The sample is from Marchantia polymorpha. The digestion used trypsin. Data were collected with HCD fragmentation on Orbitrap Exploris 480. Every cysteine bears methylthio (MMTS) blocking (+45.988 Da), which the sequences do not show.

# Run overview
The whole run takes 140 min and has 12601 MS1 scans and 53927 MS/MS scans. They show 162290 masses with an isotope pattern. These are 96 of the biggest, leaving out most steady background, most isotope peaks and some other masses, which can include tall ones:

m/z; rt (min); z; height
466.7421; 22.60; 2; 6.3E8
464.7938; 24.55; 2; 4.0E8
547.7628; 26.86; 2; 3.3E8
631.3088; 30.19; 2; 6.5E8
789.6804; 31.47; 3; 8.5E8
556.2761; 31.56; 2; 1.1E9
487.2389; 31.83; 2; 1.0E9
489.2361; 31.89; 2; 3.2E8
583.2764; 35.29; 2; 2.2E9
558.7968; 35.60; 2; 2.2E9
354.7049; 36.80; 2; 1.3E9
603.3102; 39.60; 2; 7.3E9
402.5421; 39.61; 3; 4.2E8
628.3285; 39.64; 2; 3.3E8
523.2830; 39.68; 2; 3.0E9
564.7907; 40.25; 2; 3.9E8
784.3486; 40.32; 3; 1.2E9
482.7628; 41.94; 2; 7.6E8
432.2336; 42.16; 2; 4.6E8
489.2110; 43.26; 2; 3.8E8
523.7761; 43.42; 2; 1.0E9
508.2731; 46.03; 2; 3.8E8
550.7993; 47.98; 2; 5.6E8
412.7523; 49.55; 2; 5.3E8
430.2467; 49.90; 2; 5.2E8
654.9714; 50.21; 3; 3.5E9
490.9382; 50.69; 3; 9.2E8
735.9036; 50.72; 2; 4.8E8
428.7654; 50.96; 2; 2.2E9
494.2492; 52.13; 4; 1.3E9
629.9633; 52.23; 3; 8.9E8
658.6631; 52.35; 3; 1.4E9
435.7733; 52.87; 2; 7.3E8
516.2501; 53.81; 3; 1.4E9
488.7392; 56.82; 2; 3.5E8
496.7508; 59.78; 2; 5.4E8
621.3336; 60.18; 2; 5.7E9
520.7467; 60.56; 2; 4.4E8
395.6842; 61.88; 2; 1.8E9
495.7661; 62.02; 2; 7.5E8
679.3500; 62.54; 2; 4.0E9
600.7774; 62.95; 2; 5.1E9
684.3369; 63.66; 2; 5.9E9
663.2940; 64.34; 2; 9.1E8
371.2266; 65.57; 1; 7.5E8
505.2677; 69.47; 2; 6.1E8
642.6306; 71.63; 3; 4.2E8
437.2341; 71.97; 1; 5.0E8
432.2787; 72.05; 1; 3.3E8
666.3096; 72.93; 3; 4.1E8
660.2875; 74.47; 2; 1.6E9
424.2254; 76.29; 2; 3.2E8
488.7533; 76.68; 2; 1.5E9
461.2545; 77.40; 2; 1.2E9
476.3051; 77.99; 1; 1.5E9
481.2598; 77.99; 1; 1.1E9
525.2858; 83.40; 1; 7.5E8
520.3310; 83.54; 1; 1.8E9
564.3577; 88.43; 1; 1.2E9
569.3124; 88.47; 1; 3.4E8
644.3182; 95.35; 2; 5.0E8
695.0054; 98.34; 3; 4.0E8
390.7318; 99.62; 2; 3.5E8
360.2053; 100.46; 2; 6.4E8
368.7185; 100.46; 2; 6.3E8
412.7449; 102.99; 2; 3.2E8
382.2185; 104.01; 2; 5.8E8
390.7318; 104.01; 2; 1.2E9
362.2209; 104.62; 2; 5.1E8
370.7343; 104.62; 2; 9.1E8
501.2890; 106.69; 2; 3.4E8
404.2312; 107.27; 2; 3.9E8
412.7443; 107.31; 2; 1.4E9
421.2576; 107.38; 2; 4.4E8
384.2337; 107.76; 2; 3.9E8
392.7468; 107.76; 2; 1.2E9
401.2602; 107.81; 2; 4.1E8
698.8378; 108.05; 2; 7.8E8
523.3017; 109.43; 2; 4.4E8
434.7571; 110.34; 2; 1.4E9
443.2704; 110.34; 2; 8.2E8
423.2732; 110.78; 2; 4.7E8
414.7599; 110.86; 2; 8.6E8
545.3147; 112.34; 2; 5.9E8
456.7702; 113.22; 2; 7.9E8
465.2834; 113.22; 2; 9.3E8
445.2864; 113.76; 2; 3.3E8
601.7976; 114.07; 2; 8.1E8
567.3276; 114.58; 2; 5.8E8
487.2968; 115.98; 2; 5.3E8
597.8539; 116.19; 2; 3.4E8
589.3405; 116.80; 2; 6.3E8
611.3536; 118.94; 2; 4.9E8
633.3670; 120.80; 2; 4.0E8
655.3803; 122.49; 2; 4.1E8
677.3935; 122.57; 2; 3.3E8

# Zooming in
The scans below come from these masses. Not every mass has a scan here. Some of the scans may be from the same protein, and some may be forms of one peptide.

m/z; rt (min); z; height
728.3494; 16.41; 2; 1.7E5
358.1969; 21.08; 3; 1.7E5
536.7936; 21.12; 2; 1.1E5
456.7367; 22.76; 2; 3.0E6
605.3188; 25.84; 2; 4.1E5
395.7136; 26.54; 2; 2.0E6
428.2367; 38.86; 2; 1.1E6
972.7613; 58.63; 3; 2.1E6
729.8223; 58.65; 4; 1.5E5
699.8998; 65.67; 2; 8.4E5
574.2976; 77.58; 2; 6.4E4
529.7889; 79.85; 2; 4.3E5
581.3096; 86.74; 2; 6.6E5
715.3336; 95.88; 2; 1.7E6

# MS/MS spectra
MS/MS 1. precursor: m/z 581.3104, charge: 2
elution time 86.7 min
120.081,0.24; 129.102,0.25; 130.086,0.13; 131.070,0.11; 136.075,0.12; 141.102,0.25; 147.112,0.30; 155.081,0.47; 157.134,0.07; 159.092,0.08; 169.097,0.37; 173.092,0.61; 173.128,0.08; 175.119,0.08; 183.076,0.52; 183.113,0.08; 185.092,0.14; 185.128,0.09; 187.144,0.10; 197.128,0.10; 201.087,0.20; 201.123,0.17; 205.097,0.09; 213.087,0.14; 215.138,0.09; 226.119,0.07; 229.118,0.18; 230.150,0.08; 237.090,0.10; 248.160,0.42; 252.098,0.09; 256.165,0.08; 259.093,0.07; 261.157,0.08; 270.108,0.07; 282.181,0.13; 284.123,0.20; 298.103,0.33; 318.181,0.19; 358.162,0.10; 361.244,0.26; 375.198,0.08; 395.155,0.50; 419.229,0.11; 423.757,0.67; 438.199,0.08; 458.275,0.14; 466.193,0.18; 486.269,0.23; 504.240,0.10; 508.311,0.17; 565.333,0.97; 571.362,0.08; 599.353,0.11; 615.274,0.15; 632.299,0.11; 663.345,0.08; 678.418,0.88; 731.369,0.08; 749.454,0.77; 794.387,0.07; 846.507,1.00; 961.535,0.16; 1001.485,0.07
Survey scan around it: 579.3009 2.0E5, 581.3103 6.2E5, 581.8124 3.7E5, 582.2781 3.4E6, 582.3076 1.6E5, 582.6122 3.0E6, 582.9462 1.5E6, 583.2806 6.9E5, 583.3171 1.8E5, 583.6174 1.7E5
Peptide call: EADPALGFLTK
Chance of being right: 99%
Protein: Crooked neck protein (Mp_6g08750, A0AAF6BQ02)
Fragment assignments: 147.112 -> y1+, 248.160 -> y2+, 361.244 -> y3+, 508.311 -> y4+, 565.333 -> y5+, 678.418 -> y6+, 749.454 -> y7+, 846.507 -> y8+, 423.757 -> y8++, 961.535 -> y9+, 201.087 -> b2+, 129.102 -> y1-H2O+, 130.086 -> y1-NH3+, 230.150 -> y2-H2O+, 183.076 -> b2-H2O+, 298.103 -> b3-H2O+, 395.155 -> b4-H2O+, 466.193 -> b5-H2O+, 173.092 -> a2+, 141.102 -> PA-CO internal, 157.134 -> AL-CO internal, 169.097 -> PA internal, 185.092 -> DP-CO internal, 185.128 -> AL internal, 187.144 -> LT-CO internal, 197.128 -> LT-H2O internal, 205.097 -> GF internal, 213.087 -> DP internal, 215.138 -> LT internal, 261.157 -> FL internal, 282.181 -> PAL internal, 284.123 -> ADP internal, 318.181 -> LGF internal, 419.229 -> GFLT internal, 486.269 -> PALGF internal, 599.353 -> PALGFL internal, 120.081 -> immonium F

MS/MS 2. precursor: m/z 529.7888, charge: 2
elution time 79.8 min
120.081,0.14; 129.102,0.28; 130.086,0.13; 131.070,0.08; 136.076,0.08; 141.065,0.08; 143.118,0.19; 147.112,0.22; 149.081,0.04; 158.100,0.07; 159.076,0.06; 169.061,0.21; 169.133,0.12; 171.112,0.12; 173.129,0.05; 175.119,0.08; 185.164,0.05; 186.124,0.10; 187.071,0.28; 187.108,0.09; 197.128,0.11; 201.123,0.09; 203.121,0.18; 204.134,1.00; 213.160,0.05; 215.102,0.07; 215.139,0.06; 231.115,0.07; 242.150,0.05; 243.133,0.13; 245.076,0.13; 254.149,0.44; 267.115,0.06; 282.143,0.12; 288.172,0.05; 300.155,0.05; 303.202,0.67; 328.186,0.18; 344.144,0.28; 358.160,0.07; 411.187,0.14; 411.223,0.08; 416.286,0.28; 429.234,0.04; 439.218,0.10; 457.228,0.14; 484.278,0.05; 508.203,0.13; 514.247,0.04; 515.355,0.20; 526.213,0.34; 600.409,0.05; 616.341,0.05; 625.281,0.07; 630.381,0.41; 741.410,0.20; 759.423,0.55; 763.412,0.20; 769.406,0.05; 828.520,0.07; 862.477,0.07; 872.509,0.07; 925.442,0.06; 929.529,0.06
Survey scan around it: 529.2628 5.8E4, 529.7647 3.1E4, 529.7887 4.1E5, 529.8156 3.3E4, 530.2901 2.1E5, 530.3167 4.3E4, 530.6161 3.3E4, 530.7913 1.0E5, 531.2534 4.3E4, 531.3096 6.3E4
Peptide call: EGIEDVIVGK
Chance of being right: 99%
Protein: Crooked neck protein (Mp_6g08750, A0AAF6BQ02)
Fragment assignments: 147.112 -> y1+, 204.134 -> y2+, 303.202 -> y3+, 416.286 -> y4+, 515.355 -> y5+, 630.381 -> y6+, 759.423 -> y7+, 872.509 -> y8+, 929.529 -> y9+, 187.071 -> b2+, 300.155 -> b3+, 129.102 -> y1-H2O+, 130.086 -> y1-NH3+, 186.124 -> y2-H2O+, 187.108 -> y2-NH3+, 741.410 -> y7-H2O+, 169.061 -> b2-H2O+, 282.143 -> b3-H2O+, 411.187 -> b4-H2O+, 526.213 -> b5-H2O+, 625.281 -> b6-H2O+, 159.076 -> a2+, 143.118 -> GI-CO internal, 171.112 -> GI internal, 185.164 -> VI-CO internal, 213.160 -> VI internal, 215.102 -> DV internal, 215.139 -> IE-CO internal, 243.133 -> IE internal, 245.076 -> ED internal, 328.186 -> DVI internal, 344.144 -> EDV internal, 358.160 -> IED internal, 457.228 -> IEDV internal

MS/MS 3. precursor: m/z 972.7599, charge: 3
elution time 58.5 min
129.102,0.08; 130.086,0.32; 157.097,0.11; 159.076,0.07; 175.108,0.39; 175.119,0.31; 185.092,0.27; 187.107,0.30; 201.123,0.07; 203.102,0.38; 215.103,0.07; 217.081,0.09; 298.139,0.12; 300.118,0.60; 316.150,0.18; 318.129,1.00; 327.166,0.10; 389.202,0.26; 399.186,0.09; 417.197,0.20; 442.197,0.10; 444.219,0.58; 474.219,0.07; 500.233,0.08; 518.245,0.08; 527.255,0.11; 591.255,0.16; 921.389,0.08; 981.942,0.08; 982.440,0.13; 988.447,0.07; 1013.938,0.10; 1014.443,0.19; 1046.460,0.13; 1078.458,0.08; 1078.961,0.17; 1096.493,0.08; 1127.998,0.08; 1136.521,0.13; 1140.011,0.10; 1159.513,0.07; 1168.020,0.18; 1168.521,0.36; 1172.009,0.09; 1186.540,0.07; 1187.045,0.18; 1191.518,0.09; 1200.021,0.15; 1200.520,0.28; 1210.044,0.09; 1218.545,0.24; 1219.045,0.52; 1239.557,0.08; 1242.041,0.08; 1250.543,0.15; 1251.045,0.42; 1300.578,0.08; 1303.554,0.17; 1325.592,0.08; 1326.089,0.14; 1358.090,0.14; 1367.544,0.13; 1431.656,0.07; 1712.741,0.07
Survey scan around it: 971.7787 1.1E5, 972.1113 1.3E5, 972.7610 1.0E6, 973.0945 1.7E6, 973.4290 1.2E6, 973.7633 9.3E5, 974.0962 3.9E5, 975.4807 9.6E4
Peptide call: TTDVTGSVESVETDKGEETNM[Oxidation]VM[Oxidation]PGDR
Chance of being right: 90%
Protein: Elongation factor Tu (AXG93_1052s1180, A0A176VVX8)
Fragment assignments: 175.119 -> y1+, 444.219 -> y4+, 591.255 -> y5+, 1367.544 -> y12+, 1013.938 -> y18++, 1078.458 -> y19++, 1127.998 -> y20++, 1200.021 -> y22++, 1250.543 -> y23++, 203.102 -> b2+, 318.129 -> b3+, 417.197 -> b4+, 518.245 -> b5+, 527.255 -> y5-CH4SO+, 988.447 -> y9-CH4SO+, 1303.554 -> y12-CH4SO+, 1431.656 -> y13-CH4SO+, 981.942 -> y18-CH4SO++, 1046.460 -> y19-CH4SO++, 1168.020 -> y22-CH4SO++, 1218.545 -> y23-CH4SO++, 185.092 -> b2-H2O+, 300.118 -> b3-H2O+, 399.186 -> b4-H2O+, 500.233 -> b5-H2O+, 175.108 -> a2+, 389.202 -> a4+, 159.076 -> TG internal, 187.107 -> SV internal, 201.123 -> VT internal, 215.103 -> DV internal, 217.081 -> TD internal, 298.139 -> TDV-H2O internal, 316.150 -> TDV internal, 474.219 -> ETDK internal, 982.440 -> y18-CH4SO++ iso1, 1014.443 -> y18++ iso1, 1078.961 -> y19++ iso1, 1168.521 -> y22-CH4SO++ iso1, 1200.520 -> y22++ iso1, 1219.045 -> y23-CH4SO++ iso1, 1251.045 -> y23++ iso1

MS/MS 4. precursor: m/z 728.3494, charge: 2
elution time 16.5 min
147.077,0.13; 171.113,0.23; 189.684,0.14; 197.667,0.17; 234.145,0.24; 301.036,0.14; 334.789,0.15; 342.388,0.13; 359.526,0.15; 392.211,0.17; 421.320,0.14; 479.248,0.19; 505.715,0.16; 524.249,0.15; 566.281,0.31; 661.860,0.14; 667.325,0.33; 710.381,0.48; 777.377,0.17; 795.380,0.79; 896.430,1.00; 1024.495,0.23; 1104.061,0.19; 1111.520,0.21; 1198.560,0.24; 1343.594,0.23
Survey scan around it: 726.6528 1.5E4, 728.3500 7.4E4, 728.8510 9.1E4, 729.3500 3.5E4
Peptide call: IGSSSQTGATSSGTSK
Chance of being right: 99%
Protein: Uncharacterized protein (AXG93_2402s1220, A0A176VUG9)
Fragment assignments: 234.145 -> y2+, 392.211 -> y4+, 479.248 -> y5+, 566.281 -> y6+, 667.325 -> y7+, 795.380 -> y9+, 896.430 -> y10+, 1024.495 -> y11+, 1111.520 -> y12+, 1198.560 -> y13+, 171.113 -> b2+, 777.377 -> y9-H2O+

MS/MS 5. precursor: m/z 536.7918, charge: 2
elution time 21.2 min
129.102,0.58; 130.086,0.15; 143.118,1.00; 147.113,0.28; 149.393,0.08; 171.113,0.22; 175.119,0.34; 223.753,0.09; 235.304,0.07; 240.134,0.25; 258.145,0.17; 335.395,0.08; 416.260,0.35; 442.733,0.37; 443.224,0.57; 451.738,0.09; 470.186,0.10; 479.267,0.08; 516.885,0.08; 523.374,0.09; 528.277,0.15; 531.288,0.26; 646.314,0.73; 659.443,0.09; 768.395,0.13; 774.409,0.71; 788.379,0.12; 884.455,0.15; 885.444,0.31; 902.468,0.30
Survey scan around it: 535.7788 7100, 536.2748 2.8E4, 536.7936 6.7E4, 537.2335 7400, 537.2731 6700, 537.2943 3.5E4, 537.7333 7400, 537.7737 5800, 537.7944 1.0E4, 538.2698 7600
Peptide call: GIQKDDIQR
Chance of being right: 99%
Protein: Elongation factor Tu (AXG93_1052s1180, A0A176VVX8)
Fragment assignments: 175.119 -> y1+, 416.260 -> y3+, 531.288 -> y4+, 646.314 -> y5+, 774.409 -> y6+, 902.468 -> y7+, 451.738 -> y7++, 171.113 -> b2+, 884.455 -> y7-H2O+, 885.444 -> y7-NH3+, 442.733 -> y7-H2O++, 443.224 -> y7-NH3++, 143.118 -> a2+, 528.277 -> p-NH3++

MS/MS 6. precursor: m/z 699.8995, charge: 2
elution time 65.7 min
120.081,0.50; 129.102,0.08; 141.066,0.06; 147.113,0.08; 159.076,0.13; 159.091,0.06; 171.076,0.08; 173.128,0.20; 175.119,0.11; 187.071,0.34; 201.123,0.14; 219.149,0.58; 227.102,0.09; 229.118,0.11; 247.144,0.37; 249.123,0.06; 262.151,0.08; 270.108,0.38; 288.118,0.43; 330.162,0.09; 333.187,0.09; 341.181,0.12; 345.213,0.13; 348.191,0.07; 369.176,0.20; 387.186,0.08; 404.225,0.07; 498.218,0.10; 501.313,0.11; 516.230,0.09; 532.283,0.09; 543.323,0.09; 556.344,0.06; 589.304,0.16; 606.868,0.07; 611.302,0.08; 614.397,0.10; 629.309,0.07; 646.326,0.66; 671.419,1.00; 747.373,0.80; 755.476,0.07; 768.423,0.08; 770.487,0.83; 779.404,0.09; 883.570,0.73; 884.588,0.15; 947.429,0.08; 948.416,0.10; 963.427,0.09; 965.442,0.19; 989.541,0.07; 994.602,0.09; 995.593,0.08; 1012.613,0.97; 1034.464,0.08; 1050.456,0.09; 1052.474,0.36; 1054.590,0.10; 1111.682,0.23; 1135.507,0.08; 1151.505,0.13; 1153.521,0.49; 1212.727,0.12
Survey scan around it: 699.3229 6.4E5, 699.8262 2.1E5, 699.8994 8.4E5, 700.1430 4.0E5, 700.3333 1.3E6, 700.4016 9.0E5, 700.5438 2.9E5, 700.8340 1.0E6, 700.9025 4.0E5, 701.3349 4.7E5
Peptide call: GETVELVGLRPTK
Chance of being right: 99%
Protein: Elongation factor Tu (AXG93_1052s1180, A0A176VVX8)
Fragment assignments: 147.113 -> y1+, 345.213 -> y3+, 501.313 -> y4+, 614.397 -> y5+, 671.419 -> y6+, 770.487 -> y7+, 883.570 -> y8+, 1012.613 -> y9+, 1111.682 -> y10+, 556.344 -> y10++, 1212.727 -> y11+, 606.868 -> y11++, 187.071 -> b2+, 288.118 -> b3+, 387.186 -> b4+, 516.230 -> b5+, 629.309 -> b6+, 1054.590 -> b10+, 129.102 -> y1-H2O+, 994.602 -> y9-H2O+, 995.593 -> y9-NH3+, 270.108 -> b3-H2O+, 369.176 -> b4-H2O+, 498.218 -> b5-H2O+, 611.302 -> b6-H2O+, 159.076 -> a2+, 173.128 -> TV-CO internal, 201.123 -> TV internal, 229.118 -> VE internal

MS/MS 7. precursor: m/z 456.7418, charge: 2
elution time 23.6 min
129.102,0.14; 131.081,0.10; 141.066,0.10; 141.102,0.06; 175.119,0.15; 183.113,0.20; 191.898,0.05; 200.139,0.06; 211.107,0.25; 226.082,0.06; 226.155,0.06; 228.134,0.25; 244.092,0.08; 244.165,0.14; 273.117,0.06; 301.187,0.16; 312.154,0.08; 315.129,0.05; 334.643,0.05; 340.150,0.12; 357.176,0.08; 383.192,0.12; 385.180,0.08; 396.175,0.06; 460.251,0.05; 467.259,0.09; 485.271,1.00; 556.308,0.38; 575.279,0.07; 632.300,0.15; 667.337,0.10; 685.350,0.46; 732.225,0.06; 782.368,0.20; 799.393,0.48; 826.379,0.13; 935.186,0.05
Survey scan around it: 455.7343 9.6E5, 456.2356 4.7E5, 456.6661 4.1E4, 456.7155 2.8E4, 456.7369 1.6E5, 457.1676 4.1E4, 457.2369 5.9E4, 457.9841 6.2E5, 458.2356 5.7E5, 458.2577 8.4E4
Peptide call: LNEAPSGPK
Chance of being right: 99%
Protein: Uncharacterized protein (AXG93_1670s1080, A0A176WE61)
Fragment assignments: 244.165 -> y2+, 301.187 -> y3+, 485.271 -> y5+, 556.308 -> y6+, 685.350 -> y7+, 799.393 -> y8+, 228.134 -> b2+, 357.176 -> b3+, 129.102 -> y1-H2O+, 226.155 -> y2-H2O+, 467.259 -> y5-H2O+, 667.337 -> y7-H2O+, 782.368 -> y8-NH3+, 211.107 -> b2-NH3+, 340.150 -> b3-NH3+, 200.139 -> a2+, 226.082 -> NE-H2O internal, 244.092 -> NE internal, 315.129 -> NEA internal

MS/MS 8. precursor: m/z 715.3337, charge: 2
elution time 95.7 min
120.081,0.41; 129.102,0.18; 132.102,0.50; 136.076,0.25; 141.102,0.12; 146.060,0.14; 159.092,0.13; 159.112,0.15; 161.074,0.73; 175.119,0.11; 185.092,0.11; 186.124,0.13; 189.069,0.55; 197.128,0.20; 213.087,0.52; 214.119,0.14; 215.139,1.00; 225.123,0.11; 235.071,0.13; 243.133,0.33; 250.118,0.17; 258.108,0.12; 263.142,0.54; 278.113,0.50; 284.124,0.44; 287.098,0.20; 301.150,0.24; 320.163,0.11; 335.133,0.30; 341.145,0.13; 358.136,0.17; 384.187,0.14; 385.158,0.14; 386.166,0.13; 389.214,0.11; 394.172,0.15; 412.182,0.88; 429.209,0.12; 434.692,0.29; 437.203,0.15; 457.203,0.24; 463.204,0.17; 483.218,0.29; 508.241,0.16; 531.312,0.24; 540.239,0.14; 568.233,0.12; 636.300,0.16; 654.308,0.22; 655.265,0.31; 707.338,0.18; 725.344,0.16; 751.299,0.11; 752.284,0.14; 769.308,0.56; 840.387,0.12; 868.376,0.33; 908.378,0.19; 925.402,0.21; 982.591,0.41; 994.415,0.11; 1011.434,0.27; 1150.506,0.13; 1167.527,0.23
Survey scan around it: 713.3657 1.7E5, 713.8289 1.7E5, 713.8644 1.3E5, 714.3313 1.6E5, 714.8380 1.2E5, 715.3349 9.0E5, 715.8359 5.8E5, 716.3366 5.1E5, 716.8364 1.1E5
Peptide call: ELPDAQAGDNVGML
Chance of being right: 99%
Protein: Elongation factor Tu (AXG93_1052s1180, A0A176VVX8)
Fragment assignments: 132.102 -> y1+, 263.142 -> y2+, 320.163 -> y3+, 243.133 -> b2+, 654.308 -> b6+, 725.344 -> b7+, 1011.434 -> b10+, 1167.527 -> b12+, 225.123 -> b2-H2O+, 437.203 -> b4-H2O+, 508.241 -> b5-H2O+, 636.300 -> b6-H2O+, 707.338 -> b7-H2O+, 994.415 -> b10-NH3+, 1150.506 -> b12-NH3+, 215.139 -> a2+, 284.124 -> PDA internal, 287.098 -> GDN internal, 358.136 -> AGDN internal, 386.166 -> DAQA internal, 412.182 -> PDAQ internal, 483.218 -> PDAQA internal, 540.239 -> PDAQAG internal

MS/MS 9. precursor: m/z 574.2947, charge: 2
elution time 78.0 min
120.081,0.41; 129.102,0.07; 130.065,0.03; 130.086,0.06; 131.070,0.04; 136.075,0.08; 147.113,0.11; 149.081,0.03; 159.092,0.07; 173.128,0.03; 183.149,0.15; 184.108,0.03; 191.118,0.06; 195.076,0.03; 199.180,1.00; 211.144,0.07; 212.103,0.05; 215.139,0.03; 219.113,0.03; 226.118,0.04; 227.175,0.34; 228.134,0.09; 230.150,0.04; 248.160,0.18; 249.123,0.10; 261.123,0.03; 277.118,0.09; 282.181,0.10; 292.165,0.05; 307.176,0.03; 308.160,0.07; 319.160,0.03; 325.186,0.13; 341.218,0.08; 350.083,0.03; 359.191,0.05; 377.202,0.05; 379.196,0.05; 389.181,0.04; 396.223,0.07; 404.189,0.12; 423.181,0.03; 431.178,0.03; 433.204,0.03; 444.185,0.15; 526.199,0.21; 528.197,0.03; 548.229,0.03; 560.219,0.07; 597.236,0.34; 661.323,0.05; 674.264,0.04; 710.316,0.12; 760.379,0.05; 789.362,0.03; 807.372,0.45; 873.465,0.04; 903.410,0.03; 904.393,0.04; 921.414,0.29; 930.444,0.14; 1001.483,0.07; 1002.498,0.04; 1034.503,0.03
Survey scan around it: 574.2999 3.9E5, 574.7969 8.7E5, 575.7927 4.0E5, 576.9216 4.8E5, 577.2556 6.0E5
Peptide call: LINPIACETK
Chance of being right: 99%
Protein: Elongation factor Tu (AXG93_1052s1180, A0A176VVX8)
Fragment assignments: 147.113 -> y1+, 248.160 -> y2+, 377.202 -> y3+, 526.199 -> y4+, 597.236 -> y5+, 710.316 -> y6+, 807.372 -> y7+, 404.189 -> y7++, 921.414 -> y8+, 1034.503 -> y9+, 227.175 -> b2+, 341.218 -> b3+, 1001.483 -> b9+, 129.102 -> y1-H2O+, 130.086 -> y1-NH3+, 230.150 -> y2-H2O+, 359.191 -> y3-H2O+, 789.362 -> y7-H2O+, 903.410 -> y8-H2O+, 904.393 -> y8-NH3+, 199.180 -> a2+, 183.149 -> PI-CO internal, 184.108 -> NP-CO internal, 211.144 -> PI internal, 212.103 -> NP internal, 228.134 -> IN internal, 282.181 -> PIA internal, 325.186 -> INP internal, 350.083 -> ACE internal, 396.223 -> NPIA internal, 431.178 -> PIAC internal, 560.219 -> PIACE internal

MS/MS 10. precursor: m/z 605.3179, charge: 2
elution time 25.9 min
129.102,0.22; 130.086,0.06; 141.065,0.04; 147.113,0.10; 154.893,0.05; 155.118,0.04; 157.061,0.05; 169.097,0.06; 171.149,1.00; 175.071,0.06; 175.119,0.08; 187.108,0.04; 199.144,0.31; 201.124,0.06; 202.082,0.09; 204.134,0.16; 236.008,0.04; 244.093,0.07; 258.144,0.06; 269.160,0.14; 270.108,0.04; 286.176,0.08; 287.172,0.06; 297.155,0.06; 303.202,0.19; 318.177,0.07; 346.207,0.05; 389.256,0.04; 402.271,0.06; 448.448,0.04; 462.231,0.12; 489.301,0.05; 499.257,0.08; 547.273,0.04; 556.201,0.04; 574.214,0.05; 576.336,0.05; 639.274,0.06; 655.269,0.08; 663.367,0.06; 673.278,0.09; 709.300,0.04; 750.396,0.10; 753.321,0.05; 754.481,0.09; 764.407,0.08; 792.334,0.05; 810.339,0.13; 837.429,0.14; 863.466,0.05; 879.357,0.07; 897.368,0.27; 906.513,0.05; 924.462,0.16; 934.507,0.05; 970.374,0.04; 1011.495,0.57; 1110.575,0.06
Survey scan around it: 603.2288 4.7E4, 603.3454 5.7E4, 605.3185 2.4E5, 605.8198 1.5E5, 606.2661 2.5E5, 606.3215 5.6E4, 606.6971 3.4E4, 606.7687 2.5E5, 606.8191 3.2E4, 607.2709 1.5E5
Peptide call: VVSSSSSSSVVGK
Chance of being right: 99%
Protein: LAA1-like C-terminal TPR repeats domain-containing protein (Mp_4g20870, A0AAF6BC48)
Fragment assignments: 147.113 -> y1+, 204.134 -> y2+, 303.202 -> y3+, 402.271 -> y4+, 489.301 -> y5+, 576.336 -> y6+, 663.367 -> y7+, 750.396 -> y8+, 837.429 -> y9+, 924.462 -> y10+, 1011.495 -> y11+, 199.144 -> b2+, 286.176 -> b3+, 547.273 -> b6+, 129.102 -> y1-H2O+, 130.086 -> y1-NH3+, 187.108 -> y2-NH3+, 171.149 -> a2+, 157.061 -> SS-H2O internal, 175.071 -> SS internal

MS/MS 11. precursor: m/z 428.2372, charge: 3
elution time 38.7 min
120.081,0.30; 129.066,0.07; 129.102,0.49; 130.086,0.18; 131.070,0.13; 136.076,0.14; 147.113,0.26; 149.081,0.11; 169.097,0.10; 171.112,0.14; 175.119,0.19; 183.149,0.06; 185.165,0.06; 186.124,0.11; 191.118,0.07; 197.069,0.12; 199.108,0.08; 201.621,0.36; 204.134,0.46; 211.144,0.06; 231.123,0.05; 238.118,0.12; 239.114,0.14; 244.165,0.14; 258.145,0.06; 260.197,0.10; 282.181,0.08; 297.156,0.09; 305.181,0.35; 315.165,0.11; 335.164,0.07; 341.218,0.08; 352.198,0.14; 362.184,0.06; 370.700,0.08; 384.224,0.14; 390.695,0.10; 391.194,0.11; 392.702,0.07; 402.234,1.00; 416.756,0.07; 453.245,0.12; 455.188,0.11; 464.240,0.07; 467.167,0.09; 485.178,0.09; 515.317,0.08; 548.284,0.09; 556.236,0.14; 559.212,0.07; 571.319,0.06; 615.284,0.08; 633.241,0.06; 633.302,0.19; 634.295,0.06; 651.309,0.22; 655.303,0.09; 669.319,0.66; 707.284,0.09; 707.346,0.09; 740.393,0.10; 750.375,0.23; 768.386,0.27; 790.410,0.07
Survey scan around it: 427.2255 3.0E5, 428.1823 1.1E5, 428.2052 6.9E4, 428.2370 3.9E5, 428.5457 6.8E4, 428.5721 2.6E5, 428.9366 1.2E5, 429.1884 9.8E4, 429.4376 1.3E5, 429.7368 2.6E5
Peptide call: ITHTTDVLPTGK
Chance of being right: 99%
Protein: Uncharacterized protein (AXG93_1130s1070, A0A176VG28)
Fragment assignments: 147.113 -> y1+, 204.134 -> y2+, 305.181 -> y3+, 402.234 -> y4+, 201.621 -> y4++, 515.317 -> y5+, 352.198 -> b3+, 453.245 -> b4+, 669.319 -> b6+, 335.164 -> b6++, 768.386 -> b7+, 129.102 -> y1-H2O+, 130.086 -> y1-NH3+, 186.124 -> y2-H2O+, 384.224 -> y4-H2O+, 651.309 -> b6-H2O+, 750.375 -> b7-H2O+, 740.393 -> a7+, 171.112 -> PT-CO internal, 183.149 -> LP-CO internal, 199.108 -> PT internal, 211.144 -> LP internal, 239.114 -> TH internal, 455.188 -> HTTD internal

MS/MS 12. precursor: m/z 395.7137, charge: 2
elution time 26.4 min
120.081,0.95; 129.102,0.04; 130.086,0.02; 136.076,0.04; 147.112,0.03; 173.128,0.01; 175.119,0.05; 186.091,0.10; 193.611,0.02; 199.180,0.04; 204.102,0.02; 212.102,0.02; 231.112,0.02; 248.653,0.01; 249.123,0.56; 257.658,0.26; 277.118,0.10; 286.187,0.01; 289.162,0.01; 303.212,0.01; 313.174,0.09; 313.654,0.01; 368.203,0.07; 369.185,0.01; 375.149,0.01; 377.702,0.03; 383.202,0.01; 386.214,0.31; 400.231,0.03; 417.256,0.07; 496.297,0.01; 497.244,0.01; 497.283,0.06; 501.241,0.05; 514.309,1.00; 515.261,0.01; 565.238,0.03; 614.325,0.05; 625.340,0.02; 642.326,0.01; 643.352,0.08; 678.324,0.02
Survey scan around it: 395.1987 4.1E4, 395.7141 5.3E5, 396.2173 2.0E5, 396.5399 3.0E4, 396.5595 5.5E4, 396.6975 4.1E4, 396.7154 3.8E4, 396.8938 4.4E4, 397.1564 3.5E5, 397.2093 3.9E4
Peptide call: unknown

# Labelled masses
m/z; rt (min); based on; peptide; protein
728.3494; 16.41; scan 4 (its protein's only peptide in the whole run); IGSSSQTGATSSGTSK; Uncharacterized protein (A0A176VUG9) (rests on one peptide)
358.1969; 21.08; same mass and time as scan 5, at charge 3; GIQKDDIQR; Elongation factor Tu (A0A176VVX8)
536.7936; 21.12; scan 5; GIQKDDIQR; Elongation factor Tu (A0A176VVX8)
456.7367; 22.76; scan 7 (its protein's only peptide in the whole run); LNEAPSGPK; Uncharacterized protein (A0A176WE61) (rests on one peptide)
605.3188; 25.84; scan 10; VVSSSSSSSVVGK; LAA1-like C-terminal TPR repeats domain-containing protein (A0AAF6BC48)
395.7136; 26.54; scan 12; not assigned; -
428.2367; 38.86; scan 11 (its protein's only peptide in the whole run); ITHTTDVLPTGK; Uncharacterized protein (A0A176VG28) (rests on one peptide)
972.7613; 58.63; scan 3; TTDVTGSVESVETDKGEETNM[Oxidation]VM[Oxidation]PGDR; Elongation factor Tu (A0A176VVX8)
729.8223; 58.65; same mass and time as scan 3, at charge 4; TTDVTGSVESVETDKGEETNM[Oxidation]VM[Oxidation]PGDR; Elongation factor Tu (A0A176VVX8)
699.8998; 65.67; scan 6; GETVELVGLRPTK; Elongation factor Tu (A0A176VVX8)
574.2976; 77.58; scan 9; LINPIACETK; Elongation factor Tu (A0A176VVX8)
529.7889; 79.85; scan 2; EGIEDVIVGK; Crooked neck protein (A0AAF6BQ02)
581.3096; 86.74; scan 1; EADPALGFLTK; Crooked neck protein (A0AAF6BQ02)
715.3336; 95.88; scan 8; ELPDAQAGDNVGML; Elongation factor Tu (A0A176VVX8)

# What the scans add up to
- Scans 1 and 2: 2 peptides of Crooked neck protein (Mp_6g08750, A0AAF6BQ02). These scans cover residues 5-15 and 314-323 of its 710 residues.
- Scans 3, 5, 6, 8 and 9: 5 peptides of Elongation factor Tu (AXG93_1052s1180, A0A176VVX8). These scans cover residues 362-374, 387-400, 403-411, 457-483 and 490-499 of its 521 residues.